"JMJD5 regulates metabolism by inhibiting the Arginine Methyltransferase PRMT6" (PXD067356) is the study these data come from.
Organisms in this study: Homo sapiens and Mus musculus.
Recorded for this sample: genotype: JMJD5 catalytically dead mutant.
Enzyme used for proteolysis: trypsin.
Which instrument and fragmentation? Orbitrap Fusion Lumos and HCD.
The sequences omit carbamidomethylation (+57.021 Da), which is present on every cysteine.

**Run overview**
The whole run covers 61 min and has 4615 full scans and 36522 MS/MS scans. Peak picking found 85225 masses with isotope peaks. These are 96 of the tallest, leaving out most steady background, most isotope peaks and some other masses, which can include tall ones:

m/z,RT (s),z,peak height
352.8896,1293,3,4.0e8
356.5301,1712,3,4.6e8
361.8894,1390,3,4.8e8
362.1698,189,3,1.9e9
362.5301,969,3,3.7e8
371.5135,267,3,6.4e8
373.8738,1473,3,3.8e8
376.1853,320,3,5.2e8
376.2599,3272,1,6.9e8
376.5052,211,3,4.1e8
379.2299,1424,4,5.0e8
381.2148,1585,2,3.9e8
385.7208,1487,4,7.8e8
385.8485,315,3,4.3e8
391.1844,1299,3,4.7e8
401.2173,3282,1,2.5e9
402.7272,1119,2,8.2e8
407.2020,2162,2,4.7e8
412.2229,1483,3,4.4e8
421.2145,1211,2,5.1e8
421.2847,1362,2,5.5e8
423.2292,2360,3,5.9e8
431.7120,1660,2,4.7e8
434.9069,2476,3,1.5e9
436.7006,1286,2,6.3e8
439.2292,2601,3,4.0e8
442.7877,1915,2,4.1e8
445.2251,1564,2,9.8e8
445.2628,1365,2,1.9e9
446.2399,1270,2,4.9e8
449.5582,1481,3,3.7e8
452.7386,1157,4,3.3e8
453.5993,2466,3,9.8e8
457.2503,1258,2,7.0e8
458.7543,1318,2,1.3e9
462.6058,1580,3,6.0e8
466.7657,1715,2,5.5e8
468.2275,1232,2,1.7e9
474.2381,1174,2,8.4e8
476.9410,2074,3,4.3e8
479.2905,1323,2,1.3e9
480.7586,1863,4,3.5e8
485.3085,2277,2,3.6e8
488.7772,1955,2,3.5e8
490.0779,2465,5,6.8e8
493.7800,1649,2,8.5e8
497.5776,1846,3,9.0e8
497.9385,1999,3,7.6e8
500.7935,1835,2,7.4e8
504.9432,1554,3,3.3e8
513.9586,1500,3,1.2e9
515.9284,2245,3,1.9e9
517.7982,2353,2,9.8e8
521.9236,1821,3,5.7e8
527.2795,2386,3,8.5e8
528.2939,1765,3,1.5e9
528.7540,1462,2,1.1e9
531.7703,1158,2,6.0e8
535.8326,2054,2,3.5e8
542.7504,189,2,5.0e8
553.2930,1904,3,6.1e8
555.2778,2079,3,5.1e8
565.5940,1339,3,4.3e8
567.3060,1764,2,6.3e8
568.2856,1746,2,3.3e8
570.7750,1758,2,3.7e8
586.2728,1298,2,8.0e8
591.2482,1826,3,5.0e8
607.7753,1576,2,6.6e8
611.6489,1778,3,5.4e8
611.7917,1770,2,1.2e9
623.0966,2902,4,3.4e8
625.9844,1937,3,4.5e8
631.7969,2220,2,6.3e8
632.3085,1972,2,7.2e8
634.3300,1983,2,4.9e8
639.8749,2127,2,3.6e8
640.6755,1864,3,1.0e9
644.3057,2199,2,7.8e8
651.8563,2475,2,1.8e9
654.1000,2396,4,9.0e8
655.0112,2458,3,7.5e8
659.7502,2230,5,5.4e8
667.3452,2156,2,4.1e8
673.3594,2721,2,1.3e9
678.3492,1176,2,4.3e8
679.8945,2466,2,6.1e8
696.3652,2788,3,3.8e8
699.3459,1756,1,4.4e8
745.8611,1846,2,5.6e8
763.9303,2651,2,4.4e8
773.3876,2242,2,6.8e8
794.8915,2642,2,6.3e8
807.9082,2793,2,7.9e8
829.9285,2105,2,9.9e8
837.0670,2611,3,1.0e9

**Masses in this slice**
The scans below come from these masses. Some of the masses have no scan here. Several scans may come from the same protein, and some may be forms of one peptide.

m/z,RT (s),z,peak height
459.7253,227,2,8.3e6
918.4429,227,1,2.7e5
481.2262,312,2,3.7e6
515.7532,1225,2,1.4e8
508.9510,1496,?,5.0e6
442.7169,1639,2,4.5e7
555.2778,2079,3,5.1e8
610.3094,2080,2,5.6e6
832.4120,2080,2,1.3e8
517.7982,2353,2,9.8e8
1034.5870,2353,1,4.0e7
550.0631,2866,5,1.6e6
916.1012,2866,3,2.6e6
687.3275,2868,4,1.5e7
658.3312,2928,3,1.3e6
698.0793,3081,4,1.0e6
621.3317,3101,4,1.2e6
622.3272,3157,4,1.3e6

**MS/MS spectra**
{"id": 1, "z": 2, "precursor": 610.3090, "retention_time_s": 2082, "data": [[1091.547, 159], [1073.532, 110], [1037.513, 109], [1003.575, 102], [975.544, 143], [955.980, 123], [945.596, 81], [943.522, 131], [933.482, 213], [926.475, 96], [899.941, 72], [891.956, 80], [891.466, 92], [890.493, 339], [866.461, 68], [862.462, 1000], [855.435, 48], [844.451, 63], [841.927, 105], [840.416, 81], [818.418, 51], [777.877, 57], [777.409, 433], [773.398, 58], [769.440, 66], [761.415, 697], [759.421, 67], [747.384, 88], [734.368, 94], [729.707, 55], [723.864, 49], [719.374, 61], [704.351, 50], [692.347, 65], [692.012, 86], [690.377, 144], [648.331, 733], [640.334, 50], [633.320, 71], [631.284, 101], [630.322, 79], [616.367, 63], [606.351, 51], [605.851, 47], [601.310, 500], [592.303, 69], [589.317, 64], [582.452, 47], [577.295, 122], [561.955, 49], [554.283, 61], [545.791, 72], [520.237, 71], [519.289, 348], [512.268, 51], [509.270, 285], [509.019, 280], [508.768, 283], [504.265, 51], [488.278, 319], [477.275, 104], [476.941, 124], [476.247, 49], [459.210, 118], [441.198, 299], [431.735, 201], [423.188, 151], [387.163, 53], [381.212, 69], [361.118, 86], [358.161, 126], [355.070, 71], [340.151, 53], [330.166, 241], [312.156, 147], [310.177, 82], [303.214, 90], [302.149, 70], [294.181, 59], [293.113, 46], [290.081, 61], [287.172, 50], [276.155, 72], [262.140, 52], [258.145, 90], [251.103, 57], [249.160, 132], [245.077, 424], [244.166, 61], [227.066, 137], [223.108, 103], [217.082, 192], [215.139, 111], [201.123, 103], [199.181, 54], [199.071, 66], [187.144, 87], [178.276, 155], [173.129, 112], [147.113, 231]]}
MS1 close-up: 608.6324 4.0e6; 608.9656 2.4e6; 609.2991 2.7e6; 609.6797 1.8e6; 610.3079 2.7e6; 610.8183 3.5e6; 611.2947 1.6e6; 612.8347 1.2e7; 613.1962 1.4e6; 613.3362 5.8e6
Hits:
- EDITLESERK (near certain, 99%)
From: Pre-mRNA-processing factor 40 homolog A (PRPF40A, O75400)
Marked peaks: 147.113: y1, 187.144: internal IT-CO, 215.139: internal IT, 217.082: a2, 227.066: b2-H2O, 245.077: b2, 303.214: y2, 330.166: a3, 340.151: b3-H2O, 358.161: b3, 381.212: y6++, 431.735: y7++, 441.198: b4-H2O, 459.210: b4, 488.278: y8++, 519.289: y4, 545.791: y9++, 554.283: b5-H2O, 601.310: parent-H2O++, 630.322: y5-H2O, 648.331: y5, 761.415: y6, 844.451: y7-H2O, 862.462: y7, 975.544: y8

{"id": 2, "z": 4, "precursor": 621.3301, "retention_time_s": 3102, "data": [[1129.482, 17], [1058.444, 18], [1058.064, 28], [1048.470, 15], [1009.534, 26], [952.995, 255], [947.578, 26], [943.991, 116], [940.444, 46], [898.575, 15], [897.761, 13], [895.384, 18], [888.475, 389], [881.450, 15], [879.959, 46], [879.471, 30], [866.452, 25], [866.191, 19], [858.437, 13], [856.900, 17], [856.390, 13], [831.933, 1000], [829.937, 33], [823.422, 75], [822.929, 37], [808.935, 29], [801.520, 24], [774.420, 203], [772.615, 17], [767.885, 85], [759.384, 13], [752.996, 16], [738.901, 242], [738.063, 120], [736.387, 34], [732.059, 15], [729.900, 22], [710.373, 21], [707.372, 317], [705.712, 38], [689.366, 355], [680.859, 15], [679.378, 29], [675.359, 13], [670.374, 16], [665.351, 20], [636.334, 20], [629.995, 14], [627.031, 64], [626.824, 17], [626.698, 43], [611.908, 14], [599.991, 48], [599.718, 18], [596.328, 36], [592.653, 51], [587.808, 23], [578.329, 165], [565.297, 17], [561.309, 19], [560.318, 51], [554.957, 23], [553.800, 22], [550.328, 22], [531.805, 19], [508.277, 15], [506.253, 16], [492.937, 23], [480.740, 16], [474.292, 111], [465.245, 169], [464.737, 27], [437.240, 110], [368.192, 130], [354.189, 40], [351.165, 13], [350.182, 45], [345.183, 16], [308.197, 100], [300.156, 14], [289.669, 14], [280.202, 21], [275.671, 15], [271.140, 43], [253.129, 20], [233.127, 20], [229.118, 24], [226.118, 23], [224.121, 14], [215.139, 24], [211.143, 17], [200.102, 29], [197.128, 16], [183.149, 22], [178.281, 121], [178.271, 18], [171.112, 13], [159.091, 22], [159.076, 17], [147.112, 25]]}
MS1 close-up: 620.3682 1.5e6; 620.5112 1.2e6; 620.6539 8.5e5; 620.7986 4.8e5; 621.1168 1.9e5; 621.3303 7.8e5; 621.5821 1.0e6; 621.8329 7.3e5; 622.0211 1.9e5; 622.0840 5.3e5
Hits:
- QAAPPIELDAVWEDIRERFVK (near certain, 99%)
From: Pre-mRNA-processing factor 40 homolog A (PRPF40A, O75400)
Marked peaks: 147.112: y1, 159.091: W immonium, 171.112: internal AV, 183.149: internal PI-CO, 197.128: y3++, 200.102: b2, 211.143: internal PI, 229.118: internal LD, 253.129: b3-H2O, 271.140: b3, 300.156: internal LDA, 308.197: internal PPI, 350.182: b4-H2O, 351.165: b4-NH3, 368.192: b4, 437.240: internal PPIE, 465.245: b5, 474.292: y7++, 492.937: y11+++, 531.805: y8++, 553.800: y18++++, 554.957: y13+++, 560.318: b6-H2O, 578.329: b6, 587.808: y9-NH3++, 592.653: y14+++, 596.328: y9++, 665.351: internal PPIELD, 679.378: a7, 680.859: y10-NH3++, 689.366: y10++, 705.712: y17+++, 707.372: b7, 729.900: y11-H2O++, 738.063: y18+++, 738.901: y11++, 774.420: y12++, 822.929: y13-H2O++, 823.422: y13-NH3++, 831.933: y13++, 879.471: y14-H2O++, 879.959: y14-NH3++, 888.475: y14++, 943.991: y15-H2O++, 947.578: y7, 952.995: y15++, 1009.534: y16++, 1058.064: y17++

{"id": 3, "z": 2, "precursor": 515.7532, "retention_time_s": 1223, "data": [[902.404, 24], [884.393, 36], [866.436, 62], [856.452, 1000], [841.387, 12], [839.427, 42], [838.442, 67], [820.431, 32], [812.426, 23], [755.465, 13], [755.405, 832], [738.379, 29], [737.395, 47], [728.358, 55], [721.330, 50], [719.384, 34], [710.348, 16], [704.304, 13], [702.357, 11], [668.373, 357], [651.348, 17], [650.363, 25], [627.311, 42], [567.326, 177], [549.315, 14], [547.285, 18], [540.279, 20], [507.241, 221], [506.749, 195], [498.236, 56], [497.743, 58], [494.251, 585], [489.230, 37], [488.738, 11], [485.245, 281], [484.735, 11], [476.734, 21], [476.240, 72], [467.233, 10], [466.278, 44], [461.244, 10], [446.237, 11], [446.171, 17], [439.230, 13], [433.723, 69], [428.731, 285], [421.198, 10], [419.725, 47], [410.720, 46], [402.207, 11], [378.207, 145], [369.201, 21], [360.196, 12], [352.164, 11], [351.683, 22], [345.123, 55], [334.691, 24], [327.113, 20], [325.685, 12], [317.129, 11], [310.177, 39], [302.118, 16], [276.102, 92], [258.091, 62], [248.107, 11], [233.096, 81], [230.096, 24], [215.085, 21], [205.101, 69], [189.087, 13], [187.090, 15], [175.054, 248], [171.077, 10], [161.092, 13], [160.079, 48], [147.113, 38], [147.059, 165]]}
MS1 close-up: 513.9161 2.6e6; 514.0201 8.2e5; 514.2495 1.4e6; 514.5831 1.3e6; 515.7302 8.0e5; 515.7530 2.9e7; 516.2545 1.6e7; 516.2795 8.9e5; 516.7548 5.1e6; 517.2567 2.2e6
Hits:
- [Carbamyl]-MTSTTRYK (very likely, 90%)
From: Pre-mRNA-processing factor 40 homolog A (PRPF40A, O75400)
Marked peaks: 147.059: a1, 147.113: y1, 161.092: internal TS-CO, 171.077: internal TS-H2O, 175.054: b1, 189.087: internal TS, 248.107: a2, 258.091: b2-H2O, 276.102: b2, 310.177: y2, 325.685: y5-H2O++, 334.691: y5++, 345.123: b3-H2O, 352.164: b6-H2O++, 369.201: y6-H2O++, 378.207: y6++, 419.725: y7-H2O++, 428.731: y7++, 446.171: b4-H2O, 446.237: internal STTR, 466.278: y3, 506.749: parent-H2O++, 507.241: parent-NH3++, 549.315: y4-H2O, 567.326: y4, 650.363: y5-H2O, 651.348: y5-NH3, 668.373: y5, 704.304: b6-NH3, 721.330: b6, 737.395: y6-H2O, 738.379: y6-NH3, 755.405: y6, 838.442: y7-H2O, 839.427: y7-NH3, 856.452: y7, 884.393: b7

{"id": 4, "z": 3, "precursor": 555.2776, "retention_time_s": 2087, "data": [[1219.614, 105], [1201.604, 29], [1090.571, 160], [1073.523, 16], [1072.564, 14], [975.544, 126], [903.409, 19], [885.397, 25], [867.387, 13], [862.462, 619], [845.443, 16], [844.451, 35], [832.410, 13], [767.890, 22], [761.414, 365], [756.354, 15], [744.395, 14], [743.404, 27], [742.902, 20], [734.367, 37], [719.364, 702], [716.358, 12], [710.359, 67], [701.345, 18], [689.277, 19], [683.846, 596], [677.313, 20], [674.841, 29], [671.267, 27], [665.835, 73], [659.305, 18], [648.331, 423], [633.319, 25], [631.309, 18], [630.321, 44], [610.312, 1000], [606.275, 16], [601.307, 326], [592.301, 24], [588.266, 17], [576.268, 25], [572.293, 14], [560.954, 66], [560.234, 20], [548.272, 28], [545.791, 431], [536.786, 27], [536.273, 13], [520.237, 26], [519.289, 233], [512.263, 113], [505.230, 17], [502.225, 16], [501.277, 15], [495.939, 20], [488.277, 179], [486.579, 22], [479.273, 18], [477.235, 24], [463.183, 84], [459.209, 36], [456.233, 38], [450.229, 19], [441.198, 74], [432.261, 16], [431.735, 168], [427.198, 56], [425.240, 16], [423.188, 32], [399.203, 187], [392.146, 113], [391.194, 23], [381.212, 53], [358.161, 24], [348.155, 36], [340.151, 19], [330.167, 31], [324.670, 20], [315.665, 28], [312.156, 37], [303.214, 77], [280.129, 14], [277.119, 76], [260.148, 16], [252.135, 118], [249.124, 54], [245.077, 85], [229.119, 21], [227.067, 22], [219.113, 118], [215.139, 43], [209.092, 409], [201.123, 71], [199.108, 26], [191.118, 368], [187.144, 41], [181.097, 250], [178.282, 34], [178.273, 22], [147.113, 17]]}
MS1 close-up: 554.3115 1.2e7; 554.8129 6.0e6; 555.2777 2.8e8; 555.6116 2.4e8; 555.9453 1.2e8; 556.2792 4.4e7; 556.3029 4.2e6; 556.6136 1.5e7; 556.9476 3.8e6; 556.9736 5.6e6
Relative to scan 1, the neutral mass is about 444.21 Da heavier. The two peak together, so the shorter may have broken off the longer in the ion source. The peaks in common include scan 1's y5, y6, y6++, y7, y7++, y8, y8++ and y9++. Moved by the same mass: scan 1's b2 to 689.277 (b6 here), b4 to 903.409 (b8 here).
Hits:
- EPAFEDITLESERK (near certain, 99%)
From: Pre-mRNA-processing factor 40 homolog A (PRPF40A, O75400)
Marked peaks: 147.113: y1, 187.144: internal IT-CO, 191.118: internal AF-CO, 199.108: a2, 201.123: internal DI-CO, 209.092: b2-H2O, 215.139: internal IT, 219.113: internal AF, 227.067: internal ED-H2O, 229.119: internal DI, 245.077: internal ED, 249.124: internal FE-CO, 260.148: y4++, 277.119: internal FE, 280.129: b3-H2O, 303.214: y2, 312.156: internal DIT-H2O, 315.665: y5-H2O++, 324.670: y5++, 330.167: internal DIT, 340.151: internal EDI-H2O, 348.155: internal AFE, 358.161: internal EDI, 381.212: y6++, 392.146: internal FED, 427.198: b4-H2O, 431.735: y7++, 456.233: y11+++, 459.209: internal EDIT, 463.183: internal AFED, 479.273: y8-H2O++, 488.277: y8++, 501.277: y4-H2O, 502.225: internal ESER, 505.230: internal FEDI, 512.263: y13+++, 519.289: y4, 536.786: y9-H2O++, 545.791: y9++, 560.234: internal PAFED, 601.307: y10-H2O++, 610.312: y10++, 630.321: y5-H2O, 631.309: y5-NH3, 648.331: y5, 671.267: b6-H2O, 674.841: y11-H2O++, 683.846: y11++, 689.277: b6, 710.359: y12-H2O++, 719.364: y12++, 743.404: y6-H2O, 744.395: y6-NH3, 761.414: y6, 767.890: y13++, 832.410: parent++, 844.451: y7-H2O, 845.443: y7-NH3, 862.462: y7, 885.397: b8-H2O, 903.409: b8, 975.544: y8, 1072.564: y9-H2O, 1090.571: y9, 1201.604: y10-H2O, 1219.614: y10

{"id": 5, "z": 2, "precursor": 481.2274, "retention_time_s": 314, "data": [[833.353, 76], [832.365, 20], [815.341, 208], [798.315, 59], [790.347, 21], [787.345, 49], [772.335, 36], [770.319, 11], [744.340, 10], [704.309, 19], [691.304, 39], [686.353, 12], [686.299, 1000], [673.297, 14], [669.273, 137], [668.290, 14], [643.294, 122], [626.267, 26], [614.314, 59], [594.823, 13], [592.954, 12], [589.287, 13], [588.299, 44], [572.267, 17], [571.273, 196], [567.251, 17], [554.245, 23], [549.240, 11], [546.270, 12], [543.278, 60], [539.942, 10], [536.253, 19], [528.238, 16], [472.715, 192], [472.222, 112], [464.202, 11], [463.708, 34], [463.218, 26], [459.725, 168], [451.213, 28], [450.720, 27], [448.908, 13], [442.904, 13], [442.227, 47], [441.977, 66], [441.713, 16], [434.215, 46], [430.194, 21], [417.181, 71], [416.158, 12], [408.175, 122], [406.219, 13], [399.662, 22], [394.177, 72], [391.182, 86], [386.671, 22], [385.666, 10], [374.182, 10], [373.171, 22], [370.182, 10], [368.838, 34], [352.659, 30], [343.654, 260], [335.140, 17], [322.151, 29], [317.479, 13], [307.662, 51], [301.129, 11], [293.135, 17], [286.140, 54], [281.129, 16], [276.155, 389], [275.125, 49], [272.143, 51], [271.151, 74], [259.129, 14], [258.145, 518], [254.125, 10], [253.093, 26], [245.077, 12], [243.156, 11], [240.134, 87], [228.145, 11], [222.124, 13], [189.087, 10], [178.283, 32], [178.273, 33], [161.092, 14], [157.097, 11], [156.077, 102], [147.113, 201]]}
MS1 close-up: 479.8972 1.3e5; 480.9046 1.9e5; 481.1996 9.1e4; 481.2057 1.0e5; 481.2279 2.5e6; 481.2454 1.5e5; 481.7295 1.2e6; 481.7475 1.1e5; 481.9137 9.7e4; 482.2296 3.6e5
Hits:
- [Carbamyl]-ARYHDEK (very likely, 90%)
From: Pre-mRNA-processing factor 40 homolog A (PRPF40A, O75400)
Marked peaks: 147.113: y1, 243.156: a2, 245.077: internal DE, 253.093: internal HD, 254.125: b2-NH3, 258.145: y2-H2O, 259.129: y2-NH3, 271.151: b2, 276.155: y2, 286.140: b4++, 301.129: internal YH, 335.140: b5-NH3++, 343.654: b5++, 373.171: y3-H2O, 391.182: y3, 399.662: b6-NH3++, 406.219: a3, 408.175: b6++, 416.158: internal YHD, 434.215: b3, 472.222: parent-H2O++, 472.715: parent-NH3++, 528.238: y4, 543.278: a4, 554.245: b4-NH3, 571.273: b4, 668.290: b5-H2O, 669.273: b5-NH3, 673.297: y5-H2O, 686.299: b5, 691.304: y5, 787.345: a6, 798.315: b6-NH3, 815.341: b6

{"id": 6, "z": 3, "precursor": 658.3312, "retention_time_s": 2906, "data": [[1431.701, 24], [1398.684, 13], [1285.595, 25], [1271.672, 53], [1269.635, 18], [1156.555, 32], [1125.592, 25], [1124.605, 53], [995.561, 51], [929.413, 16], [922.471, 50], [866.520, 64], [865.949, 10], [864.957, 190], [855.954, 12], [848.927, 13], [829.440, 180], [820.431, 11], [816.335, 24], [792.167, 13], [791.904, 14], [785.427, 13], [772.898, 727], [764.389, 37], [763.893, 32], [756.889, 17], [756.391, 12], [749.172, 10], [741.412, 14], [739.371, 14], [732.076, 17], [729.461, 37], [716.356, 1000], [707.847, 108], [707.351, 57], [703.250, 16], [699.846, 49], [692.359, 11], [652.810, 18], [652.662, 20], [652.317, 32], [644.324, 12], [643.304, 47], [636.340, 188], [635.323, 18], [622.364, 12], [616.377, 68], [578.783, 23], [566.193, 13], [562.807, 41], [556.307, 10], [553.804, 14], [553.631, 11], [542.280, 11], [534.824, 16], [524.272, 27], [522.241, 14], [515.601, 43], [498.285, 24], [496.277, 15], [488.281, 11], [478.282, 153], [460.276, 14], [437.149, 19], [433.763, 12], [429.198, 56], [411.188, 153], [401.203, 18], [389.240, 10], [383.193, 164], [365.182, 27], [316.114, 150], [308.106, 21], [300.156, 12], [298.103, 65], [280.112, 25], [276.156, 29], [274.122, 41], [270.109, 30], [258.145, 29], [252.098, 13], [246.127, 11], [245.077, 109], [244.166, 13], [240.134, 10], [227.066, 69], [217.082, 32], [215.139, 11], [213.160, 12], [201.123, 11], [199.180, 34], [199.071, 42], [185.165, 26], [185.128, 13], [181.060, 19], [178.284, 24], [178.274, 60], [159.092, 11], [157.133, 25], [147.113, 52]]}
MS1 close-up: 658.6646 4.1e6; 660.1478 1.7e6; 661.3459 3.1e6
Hits:
- EDALICFEEHIRALEK (near certain, 99%)
From: Pre-mRNA-processing factor 40 homolog A (PRPF40A, O75400)
Marked peaks: 147.113: y1, 157.133: internal AL-CO, 185.128: internal AL, 217.082: a2, 227.066: b2-H2O, 245.077: b2, 246.127: internal IC-CO, 258.145: y2-H2O, 274.122: internal IC, 276.156: y2, 280.112: internal CF-CO, 298.103: b3-H2O, 300.156: internal DAL, 308.106: internal CF, 316.114: b3, 389.240: y3, 401.203: a4, 411.188: b4-H2O, 429.198: b4, 433.763: y7++, 437.149: internal CFE, 460.276: y4, 498.285: y8++, 524.272: b5-H2O, 542.280: b5, 553.804: y9-H2O++, 562.807: y9++, 566.193: internal CFEE, 616.377: y5, 636.340: y10++, 707.351: y11-H2O++, 707.847: y11-NH3++, 716.356: y11++, 729.461: y6, 763.893: y12-H2O++, 764.389: y12-NH3++, 772.898: y12++, 820.431: y13-H2O++, 829.440: y13++, 855.954: y14-H2O++, 864.957: y14++, 866.520: y7, 922.471: y15++, 995.561: y8, 1124.605: y9, 1271.672: y10, 1431.701: y11

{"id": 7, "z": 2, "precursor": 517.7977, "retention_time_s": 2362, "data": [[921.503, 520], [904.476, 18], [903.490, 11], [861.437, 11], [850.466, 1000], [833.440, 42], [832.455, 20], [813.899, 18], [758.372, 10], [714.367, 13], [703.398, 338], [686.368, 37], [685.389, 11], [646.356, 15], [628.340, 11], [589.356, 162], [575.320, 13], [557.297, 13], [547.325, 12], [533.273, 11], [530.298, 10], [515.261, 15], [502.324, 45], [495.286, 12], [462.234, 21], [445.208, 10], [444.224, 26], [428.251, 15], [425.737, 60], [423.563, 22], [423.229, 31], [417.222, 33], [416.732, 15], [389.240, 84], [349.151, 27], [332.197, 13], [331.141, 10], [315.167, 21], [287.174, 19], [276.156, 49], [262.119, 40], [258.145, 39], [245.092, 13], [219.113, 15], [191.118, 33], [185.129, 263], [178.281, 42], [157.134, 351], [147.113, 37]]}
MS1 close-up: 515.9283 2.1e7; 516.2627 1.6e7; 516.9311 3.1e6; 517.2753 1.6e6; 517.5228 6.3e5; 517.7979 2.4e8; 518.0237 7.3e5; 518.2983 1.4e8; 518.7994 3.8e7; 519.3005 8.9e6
Hits:
- LAFNSLLEK (near certain, 99%)
From: Pre-mRNA-processing factor 40 homolog A (PRPF40A, O75400)
Marked peaks: 147.113: y1, 157.134: a2, 185.129: b2, 191.118: internal AF-CO, 219.113: internal AF, 258.145: y2-H2O, 262.119: internal FN, 276.156: y2, 315.167: internal NSL, 331.141: internal FNS-H2O, 332.197: b3, 349.151: internal FNS, 389.240: y3, 416.732: y7-H2O++, 417.222: y7-NH3++, 425.737: y7++, 428.251: internal NSLL, 462.234: internal FNSL, 502.324: y4, 515.261: b5-H2O, 533.273: b5, 589.356: y5, 628.340: b6-H2O, 646.356: b6, 685.389: y6-H2O, 686.368: y6-NH3, 703.398: y6, 832.455: y7-H2O, 833.440: y7-NH3, 850.466: y7, 903.490: y8-H2O, 904.476: y8-NH3, 921.503: y8

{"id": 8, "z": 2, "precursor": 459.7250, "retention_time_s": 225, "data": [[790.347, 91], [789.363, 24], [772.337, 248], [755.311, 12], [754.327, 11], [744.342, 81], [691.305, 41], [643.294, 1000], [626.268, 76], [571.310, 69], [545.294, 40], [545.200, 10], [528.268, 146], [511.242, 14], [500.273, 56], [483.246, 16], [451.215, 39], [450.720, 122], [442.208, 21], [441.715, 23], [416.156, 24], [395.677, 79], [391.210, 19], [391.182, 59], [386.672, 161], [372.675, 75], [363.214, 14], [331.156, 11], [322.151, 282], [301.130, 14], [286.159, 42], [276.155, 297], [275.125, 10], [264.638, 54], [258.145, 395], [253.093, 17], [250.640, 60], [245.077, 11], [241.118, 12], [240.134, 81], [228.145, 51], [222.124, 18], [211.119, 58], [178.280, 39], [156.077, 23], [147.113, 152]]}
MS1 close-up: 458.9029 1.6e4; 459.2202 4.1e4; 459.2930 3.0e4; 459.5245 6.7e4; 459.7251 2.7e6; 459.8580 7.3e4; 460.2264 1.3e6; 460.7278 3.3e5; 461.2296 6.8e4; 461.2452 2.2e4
Compared with scan 5, this peptide measures about 43.00 Da lighter. Shared peaks include scan 5's y1, y2, y3 and y5. Shifted by that mass, divided by the ion's charge: that scan's b2 to 228.145, b3 to 391.210, b4 to 528.268, b4++ to 264.638, b5 to 643.294.
Hits:
- ARYHDEK (near certain, 99%)
From: Pre-mRNA-processing factor 40 homolog A (PRPF40A, O75400)
Marked peaks: 147.113: y1, 211.119: b2-NH3, 228.145: b2, 245.077: internal DE, 253.093: internal HD, 258.145: y2-H2O, 264.638: b4++, 276.155: y2, 301.130: internal YH, 322.151: b5++, 363.214: a3, 386.672: b6++, 391.182: y3, 391.210: b3, 416.156: internal YHD, 450.720: parent-H2O++, 451.215: parent-NH3++, 500.273: a4, 511.242: b4-NH3, 528.268: b4, 545.200: internal YHDE, 626.268: b5-NH3, 643.294: b5, 691.305: y5, 744.342: a6, 754.327: b6-H2O, 755.311: b6-NH3, 772.337: b6

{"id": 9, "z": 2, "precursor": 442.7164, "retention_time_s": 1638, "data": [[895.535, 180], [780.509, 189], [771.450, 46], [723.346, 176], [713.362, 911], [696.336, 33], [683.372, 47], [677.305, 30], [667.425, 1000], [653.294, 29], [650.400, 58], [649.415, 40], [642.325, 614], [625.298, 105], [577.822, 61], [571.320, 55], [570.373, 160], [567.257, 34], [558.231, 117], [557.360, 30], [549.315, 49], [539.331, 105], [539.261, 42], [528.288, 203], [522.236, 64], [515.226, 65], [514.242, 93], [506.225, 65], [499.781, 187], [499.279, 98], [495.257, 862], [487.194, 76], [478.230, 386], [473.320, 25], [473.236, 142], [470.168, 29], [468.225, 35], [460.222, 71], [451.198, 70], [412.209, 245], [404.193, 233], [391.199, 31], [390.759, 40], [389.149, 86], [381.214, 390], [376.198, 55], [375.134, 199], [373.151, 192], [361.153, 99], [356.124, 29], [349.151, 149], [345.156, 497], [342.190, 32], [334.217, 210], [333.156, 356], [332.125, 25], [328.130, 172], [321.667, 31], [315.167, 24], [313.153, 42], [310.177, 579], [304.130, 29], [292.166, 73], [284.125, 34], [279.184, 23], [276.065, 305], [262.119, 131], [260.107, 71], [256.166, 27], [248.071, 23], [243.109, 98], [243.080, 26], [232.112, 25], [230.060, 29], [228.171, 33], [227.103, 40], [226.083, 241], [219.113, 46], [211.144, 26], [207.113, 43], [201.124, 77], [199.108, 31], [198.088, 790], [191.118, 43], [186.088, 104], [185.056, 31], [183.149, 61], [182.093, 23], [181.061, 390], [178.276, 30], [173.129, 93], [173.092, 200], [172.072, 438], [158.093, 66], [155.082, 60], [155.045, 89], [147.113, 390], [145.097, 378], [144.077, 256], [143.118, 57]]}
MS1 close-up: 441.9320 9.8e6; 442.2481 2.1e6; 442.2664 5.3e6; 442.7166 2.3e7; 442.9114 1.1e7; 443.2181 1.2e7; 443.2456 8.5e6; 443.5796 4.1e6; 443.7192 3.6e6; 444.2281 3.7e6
Hits:
- [Carbamyl]-QAFNAYK (likely, 80%)
From: Pre-mRNA-processing factor 40 homolog A (PRPF40A, O75400) (or a close relative), if the peptide is right
Marked peaks: 144.077: a1, 147.113: y1, 172.072: b1, 226.083: b2-NH3, 243.109: b2, 292.166: y2-H2O, 310.177: y2, 313.153: y5-NH3++, 321.667: y5++, 333.156: internal AFN, 349.151: internal NAY, 373.151: b3-NH3, 381.214: y3, 404.193: internal AFNA, 478.230: y4-NH3, 487.194: b4-NH3, 495.257: y4, 558.231: b5-NH3, 625.298: y5-NH3, 642.325: y5, 696.336: y6-NH3, 713.362: y6

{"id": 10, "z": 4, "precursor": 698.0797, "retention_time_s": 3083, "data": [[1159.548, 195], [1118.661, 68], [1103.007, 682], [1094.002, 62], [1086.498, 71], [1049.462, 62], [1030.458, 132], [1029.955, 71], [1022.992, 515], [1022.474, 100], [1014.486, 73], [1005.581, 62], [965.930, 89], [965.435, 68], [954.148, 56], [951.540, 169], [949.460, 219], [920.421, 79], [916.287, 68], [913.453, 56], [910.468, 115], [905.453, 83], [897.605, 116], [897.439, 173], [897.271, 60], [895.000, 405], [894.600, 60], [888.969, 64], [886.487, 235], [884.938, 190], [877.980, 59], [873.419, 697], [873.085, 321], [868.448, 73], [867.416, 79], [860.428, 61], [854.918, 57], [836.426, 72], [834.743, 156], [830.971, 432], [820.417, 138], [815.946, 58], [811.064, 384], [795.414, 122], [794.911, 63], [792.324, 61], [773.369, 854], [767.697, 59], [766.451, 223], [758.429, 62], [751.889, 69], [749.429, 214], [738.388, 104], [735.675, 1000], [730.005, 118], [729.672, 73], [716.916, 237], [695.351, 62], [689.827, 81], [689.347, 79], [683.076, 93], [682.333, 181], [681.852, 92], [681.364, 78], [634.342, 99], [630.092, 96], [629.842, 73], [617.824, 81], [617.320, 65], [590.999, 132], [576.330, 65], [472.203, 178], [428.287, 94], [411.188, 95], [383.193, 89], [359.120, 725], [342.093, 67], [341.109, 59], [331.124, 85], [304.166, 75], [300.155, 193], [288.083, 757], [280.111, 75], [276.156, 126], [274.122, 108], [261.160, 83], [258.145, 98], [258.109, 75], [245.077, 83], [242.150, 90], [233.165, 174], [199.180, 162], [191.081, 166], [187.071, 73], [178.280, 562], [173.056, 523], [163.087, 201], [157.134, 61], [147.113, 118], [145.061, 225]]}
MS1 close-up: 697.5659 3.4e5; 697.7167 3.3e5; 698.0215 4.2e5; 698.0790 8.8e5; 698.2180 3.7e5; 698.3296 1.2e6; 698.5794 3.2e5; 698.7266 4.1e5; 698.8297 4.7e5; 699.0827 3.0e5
Hits:
- [Carbamyl]-EDALICFEEHIRALEKEEEEEK (very likely, 85%)
From: Pre-mRNA-processing factor 40 homolog A (PRPF40A, O75400)
Marked peaks: 145.061: a1, 147.113: y1, 173.056: b1, 187.071: internal DA, 258.145: y2-H2O, 274.122: internal IC, 276.156: y2, 288.083: b2, 300.155: internal DAL, 331.124: a3, 341.109: b3-H2O, 359.120: b3, 472.203: b4, 682.333: y16+++, 695.351: y11++, 735.675: y17+++, 751.889: y12++, 773.369: y18+++, 792.324: y6, 811.064: y19+++, 820.417: y13++, 834.743: y20+++, 873.085: y21+++, 873.419: y21+++ M+1, 884.938: y14++, 920.421: y7, 949.460: y15++, 1014.486: y16-NH3++, 1022.992: y16++, 1049.462: y8, 1094.002: y17-H2O++, 1103.007: y17++, 1159.548: y18++

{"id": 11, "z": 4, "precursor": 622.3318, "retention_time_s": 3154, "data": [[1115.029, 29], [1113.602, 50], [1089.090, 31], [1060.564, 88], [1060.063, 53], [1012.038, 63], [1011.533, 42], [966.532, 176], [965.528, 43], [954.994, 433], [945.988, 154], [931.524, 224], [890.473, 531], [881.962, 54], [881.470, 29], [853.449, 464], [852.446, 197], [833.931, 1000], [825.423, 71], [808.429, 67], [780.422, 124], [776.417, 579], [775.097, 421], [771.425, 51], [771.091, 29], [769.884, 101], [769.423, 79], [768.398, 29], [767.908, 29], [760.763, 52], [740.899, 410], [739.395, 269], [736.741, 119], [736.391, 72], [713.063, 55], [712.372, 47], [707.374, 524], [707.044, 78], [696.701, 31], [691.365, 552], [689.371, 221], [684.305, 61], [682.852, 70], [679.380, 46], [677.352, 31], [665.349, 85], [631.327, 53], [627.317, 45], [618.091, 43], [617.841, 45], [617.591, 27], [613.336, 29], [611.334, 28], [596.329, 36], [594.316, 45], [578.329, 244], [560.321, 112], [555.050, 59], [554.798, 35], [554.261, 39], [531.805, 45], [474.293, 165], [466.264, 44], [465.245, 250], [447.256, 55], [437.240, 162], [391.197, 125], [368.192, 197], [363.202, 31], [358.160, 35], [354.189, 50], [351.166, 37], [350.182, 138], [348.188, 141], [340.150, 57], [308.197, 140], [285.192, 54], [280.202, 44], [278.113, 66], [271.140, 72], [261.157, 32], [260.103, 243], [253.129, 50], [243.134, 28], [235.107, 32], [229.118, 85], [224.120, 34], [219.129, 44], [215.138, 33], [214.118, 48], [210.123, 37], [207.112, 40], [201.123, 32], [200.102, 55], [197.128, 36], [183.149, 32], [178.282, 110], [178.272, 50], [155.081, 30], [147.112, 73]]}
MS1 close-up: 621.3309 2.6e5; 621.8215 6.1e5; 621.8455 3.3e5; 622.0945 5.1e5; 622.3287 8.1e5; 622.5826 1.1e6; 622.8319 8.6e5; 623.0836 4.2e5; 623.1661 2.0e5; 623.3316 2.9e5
Compared with scan 2, this peptide measures about 4.01 Da heavier. The peaks in common include that scan's b5, b6, b7, y1, y3++, y7++, y8++ and y9++. Moved by the same mass, divided by the ion's charge: that scan's y10++ to 691.365, y11++ to 740.899, y12++ to 776.417, y13++ to 833.931, y14++ to 890.473.
Hits:
- QAAPPIELDAVW[Trp->Kynurenin]EDIRERFVK (very likely, 90%)
From: Pre-mRNA-processing factor 40 homolog A (PRPF40A, O75400)
Marked peaks: 147.112: y1, 197.128: y3++, 200.102: b2, 201.123: internal LD-CO, 215.138: internal IE-CO, 229.118: internal LD, 243.134: internal IE, 253.129: b3-H2O, 271.140: b3, 308.197: internal PPI, 340.150: internal ELD-H2O, 350.182: b4-H2O, 351.166: b4-NH3, 358.160: internal ELD, 368.192: b4, 437.240: internal PPIE, 465.245: b5, 474.293: y7++, 531.805: y8++, 554.798: y18++++, 555.050: y18++++ M+1, 560.321: b6-H2O, 578.329: b6, 596.329: y9++, 665.349: internal PPIELD, 679.380: a7, 682.852: y10-NH3++, 691.365: y10++, 707.044: y17+++, 707.374: b7, 739.395: y18+++, 740.899: y11++, 767.908: y12-NH3++, 776.417: y12++, 825.423: y13-NH3++, 833.931: y13++, 881.470: y14-H2O++, 881.962: y14-NH3++, 890.473: y14++, 945.988: y15-H2O++, 954.994: y15++, 1011.533: y16++, 1012.038: y16++ M+1, 1060.063: y17++, 1060.564: y17++ M+1

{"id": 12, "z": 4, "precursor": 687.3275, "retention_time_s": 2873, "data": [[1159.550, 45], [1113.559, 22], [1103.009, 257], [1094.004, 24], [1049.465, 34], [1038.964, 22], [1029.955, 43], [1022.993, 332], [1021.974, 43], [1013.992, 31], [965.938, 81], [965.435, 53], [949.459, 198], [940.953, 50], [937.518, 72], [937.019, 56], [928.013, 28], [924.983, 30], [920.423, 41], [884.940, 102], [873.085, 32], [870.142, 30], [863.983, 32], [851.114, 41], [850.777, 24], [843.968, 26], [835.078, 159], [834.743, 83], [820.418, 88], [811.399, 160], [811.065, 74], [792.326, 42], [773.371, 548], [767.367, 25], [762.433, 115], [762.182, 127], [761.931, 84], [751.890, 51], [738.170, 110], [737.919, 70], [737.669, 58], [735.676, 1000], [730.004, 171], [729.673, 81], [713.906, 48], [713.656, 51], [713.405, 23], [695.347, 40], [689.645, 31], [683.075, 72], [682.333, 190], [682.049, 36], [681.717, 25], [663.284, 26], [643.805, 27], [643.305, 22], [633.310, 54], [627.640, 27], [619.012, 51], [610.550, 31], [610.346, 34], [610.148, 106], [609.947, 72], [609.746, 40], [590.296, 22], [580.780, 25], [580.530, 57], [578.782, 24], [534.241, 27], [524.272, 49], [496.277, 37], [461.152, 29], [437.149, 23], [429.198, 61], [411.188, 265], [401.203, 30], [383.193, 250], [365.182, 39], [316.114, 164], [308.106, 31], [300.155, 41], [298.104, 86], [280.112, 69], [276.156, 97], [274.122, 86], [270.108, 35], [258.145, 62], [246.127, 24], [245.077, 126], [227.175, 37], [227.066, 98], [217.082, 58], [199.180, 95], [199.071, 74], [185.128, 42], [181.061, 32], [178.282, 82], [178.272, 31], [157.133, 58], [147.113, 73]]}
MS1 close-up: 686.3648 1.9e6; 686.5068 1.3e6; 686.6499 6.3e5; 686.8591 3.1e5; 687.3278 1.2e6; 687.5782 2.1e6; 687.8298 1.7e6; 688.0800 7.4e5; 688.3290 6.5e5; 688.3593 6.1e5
Relative to scan 10, this peptide measures about 43.01 Da lighter. Shared peaks include that scan's y16+++, y17++, y17+++, y18++, y18+++, y19+++, y20+++ and y21+++. Moved by the same mass: scan 10's b2 to 245.077, b3 to 316.114, b4 to 429.198.
Hits:
- EDALICFEEHIRALEKEEEEEK (near certain, 99%)
From: Pre-mRNA-processing factor 40 homolog A (PRPF40A, O75400)
Marked peaks: 147.113: y1, 157.133: internal AL-CO, 185.128: internal AL, 199.180: internal LI-CO, 217.082: a2, 227.066: b2-H2O, 227.175: internal LI, 245.077: b2, 246.127: internal IC-CO, 258.145: y2-H2O, 274.122: internal IC, 276.156: y2, 280.112: internal CF-CO, 298.104: b3-H2O, 300.155: internal DAL, 308.106: internal CF, 316.114: b3, 401.203: a4, 411.188: b4-H2O, 429.198: b4, 437.149: internal CFE, 524.272: b5-H2O, 534.241: y4, 590.296: y14+++, 633.310: y15+++, 663.284: y5, 682.333: y16+++, 683.075: parent-NH3++++, 695.347: y11++, 735.676: y17+++, 751.890: y12++, 773.371: y18+++, 792.326: y6, 811.065: y19+++, 811.399: y19+++ M+1, 820.418: y13++, 834.743: y20+++, 835.078: y20+++ M+1, 873.085: y21+++, 884.940: y14++, 920.423: y7, 940.953: y15-NH3++, 949.459: y15++, 1013.992: y16-H2O++, 1022.993: y16++, 1049.465: y8, 1094.004: y17-H2O++, 1103.009: y17++, 1159.550: y18++

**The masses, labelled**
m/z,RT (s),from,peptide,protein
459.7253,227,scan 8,ARYHDEK,PRPF40A
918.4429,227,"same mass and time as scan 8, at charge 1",ARYHDEK,PRPF40A
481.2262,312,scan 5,[Carbamyl]-ARYHDEK,PRPF40A
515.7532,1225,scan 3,[Carbamyl]-MTSTTRYK,PRPF40A
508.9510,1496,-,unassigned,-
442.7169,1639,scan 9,[Carbamyl]-QAFNAYK (uncertain),"PRPF40A (or a close relative), if the peptide is right"
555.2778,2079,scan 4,EPAFEDITLESERK,PRPF40A
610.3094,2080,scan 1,EDITLESERK,PRPF40A
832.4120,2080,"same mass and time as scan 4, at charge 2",EPAFEDITLESERK,PRPF40A
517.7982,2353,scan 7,LAFNSLLEK,PRPF40A
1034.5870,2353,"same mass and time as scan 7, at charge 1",LAFNSLLEK,PRPF40A
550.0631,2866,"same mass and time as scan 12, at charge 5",EDALICFEEHIRALEKEEEEEK,PRPF40A
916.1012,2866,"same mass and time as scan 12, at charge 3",EDALICFEEHIRALEKEEEEEK,PRPF40A
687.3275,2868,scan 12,EDALICFEEHIRALEKEEEEEK,PRPF40A
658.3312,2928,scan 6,EDALICFEEHIRALEK,PRPF40A
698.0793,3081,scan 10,[Carbamyl]-EDALICFEEHIRALEKEEEEEK,PRPF40A
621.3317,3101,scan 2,QAAPPIELDAVWEDIRERFVK,PRPF40A
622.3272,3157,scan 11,QAAPPIELDAVW[Trp->Kynurenin]EDIRERFVK,PRPF40A

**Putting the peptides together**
- Scans 1, 2, 3, 4, 5, 6, 7, 8, 10, 11 and 12: 8 peptides of Pre-mRNA-processing factor 40 homolog A (PRPF40A, O75400). These scans cover residues 477-484, 575-596, 670-676, 719-727 and 756-790 of its 957 residues. Scan 9 may belong here too.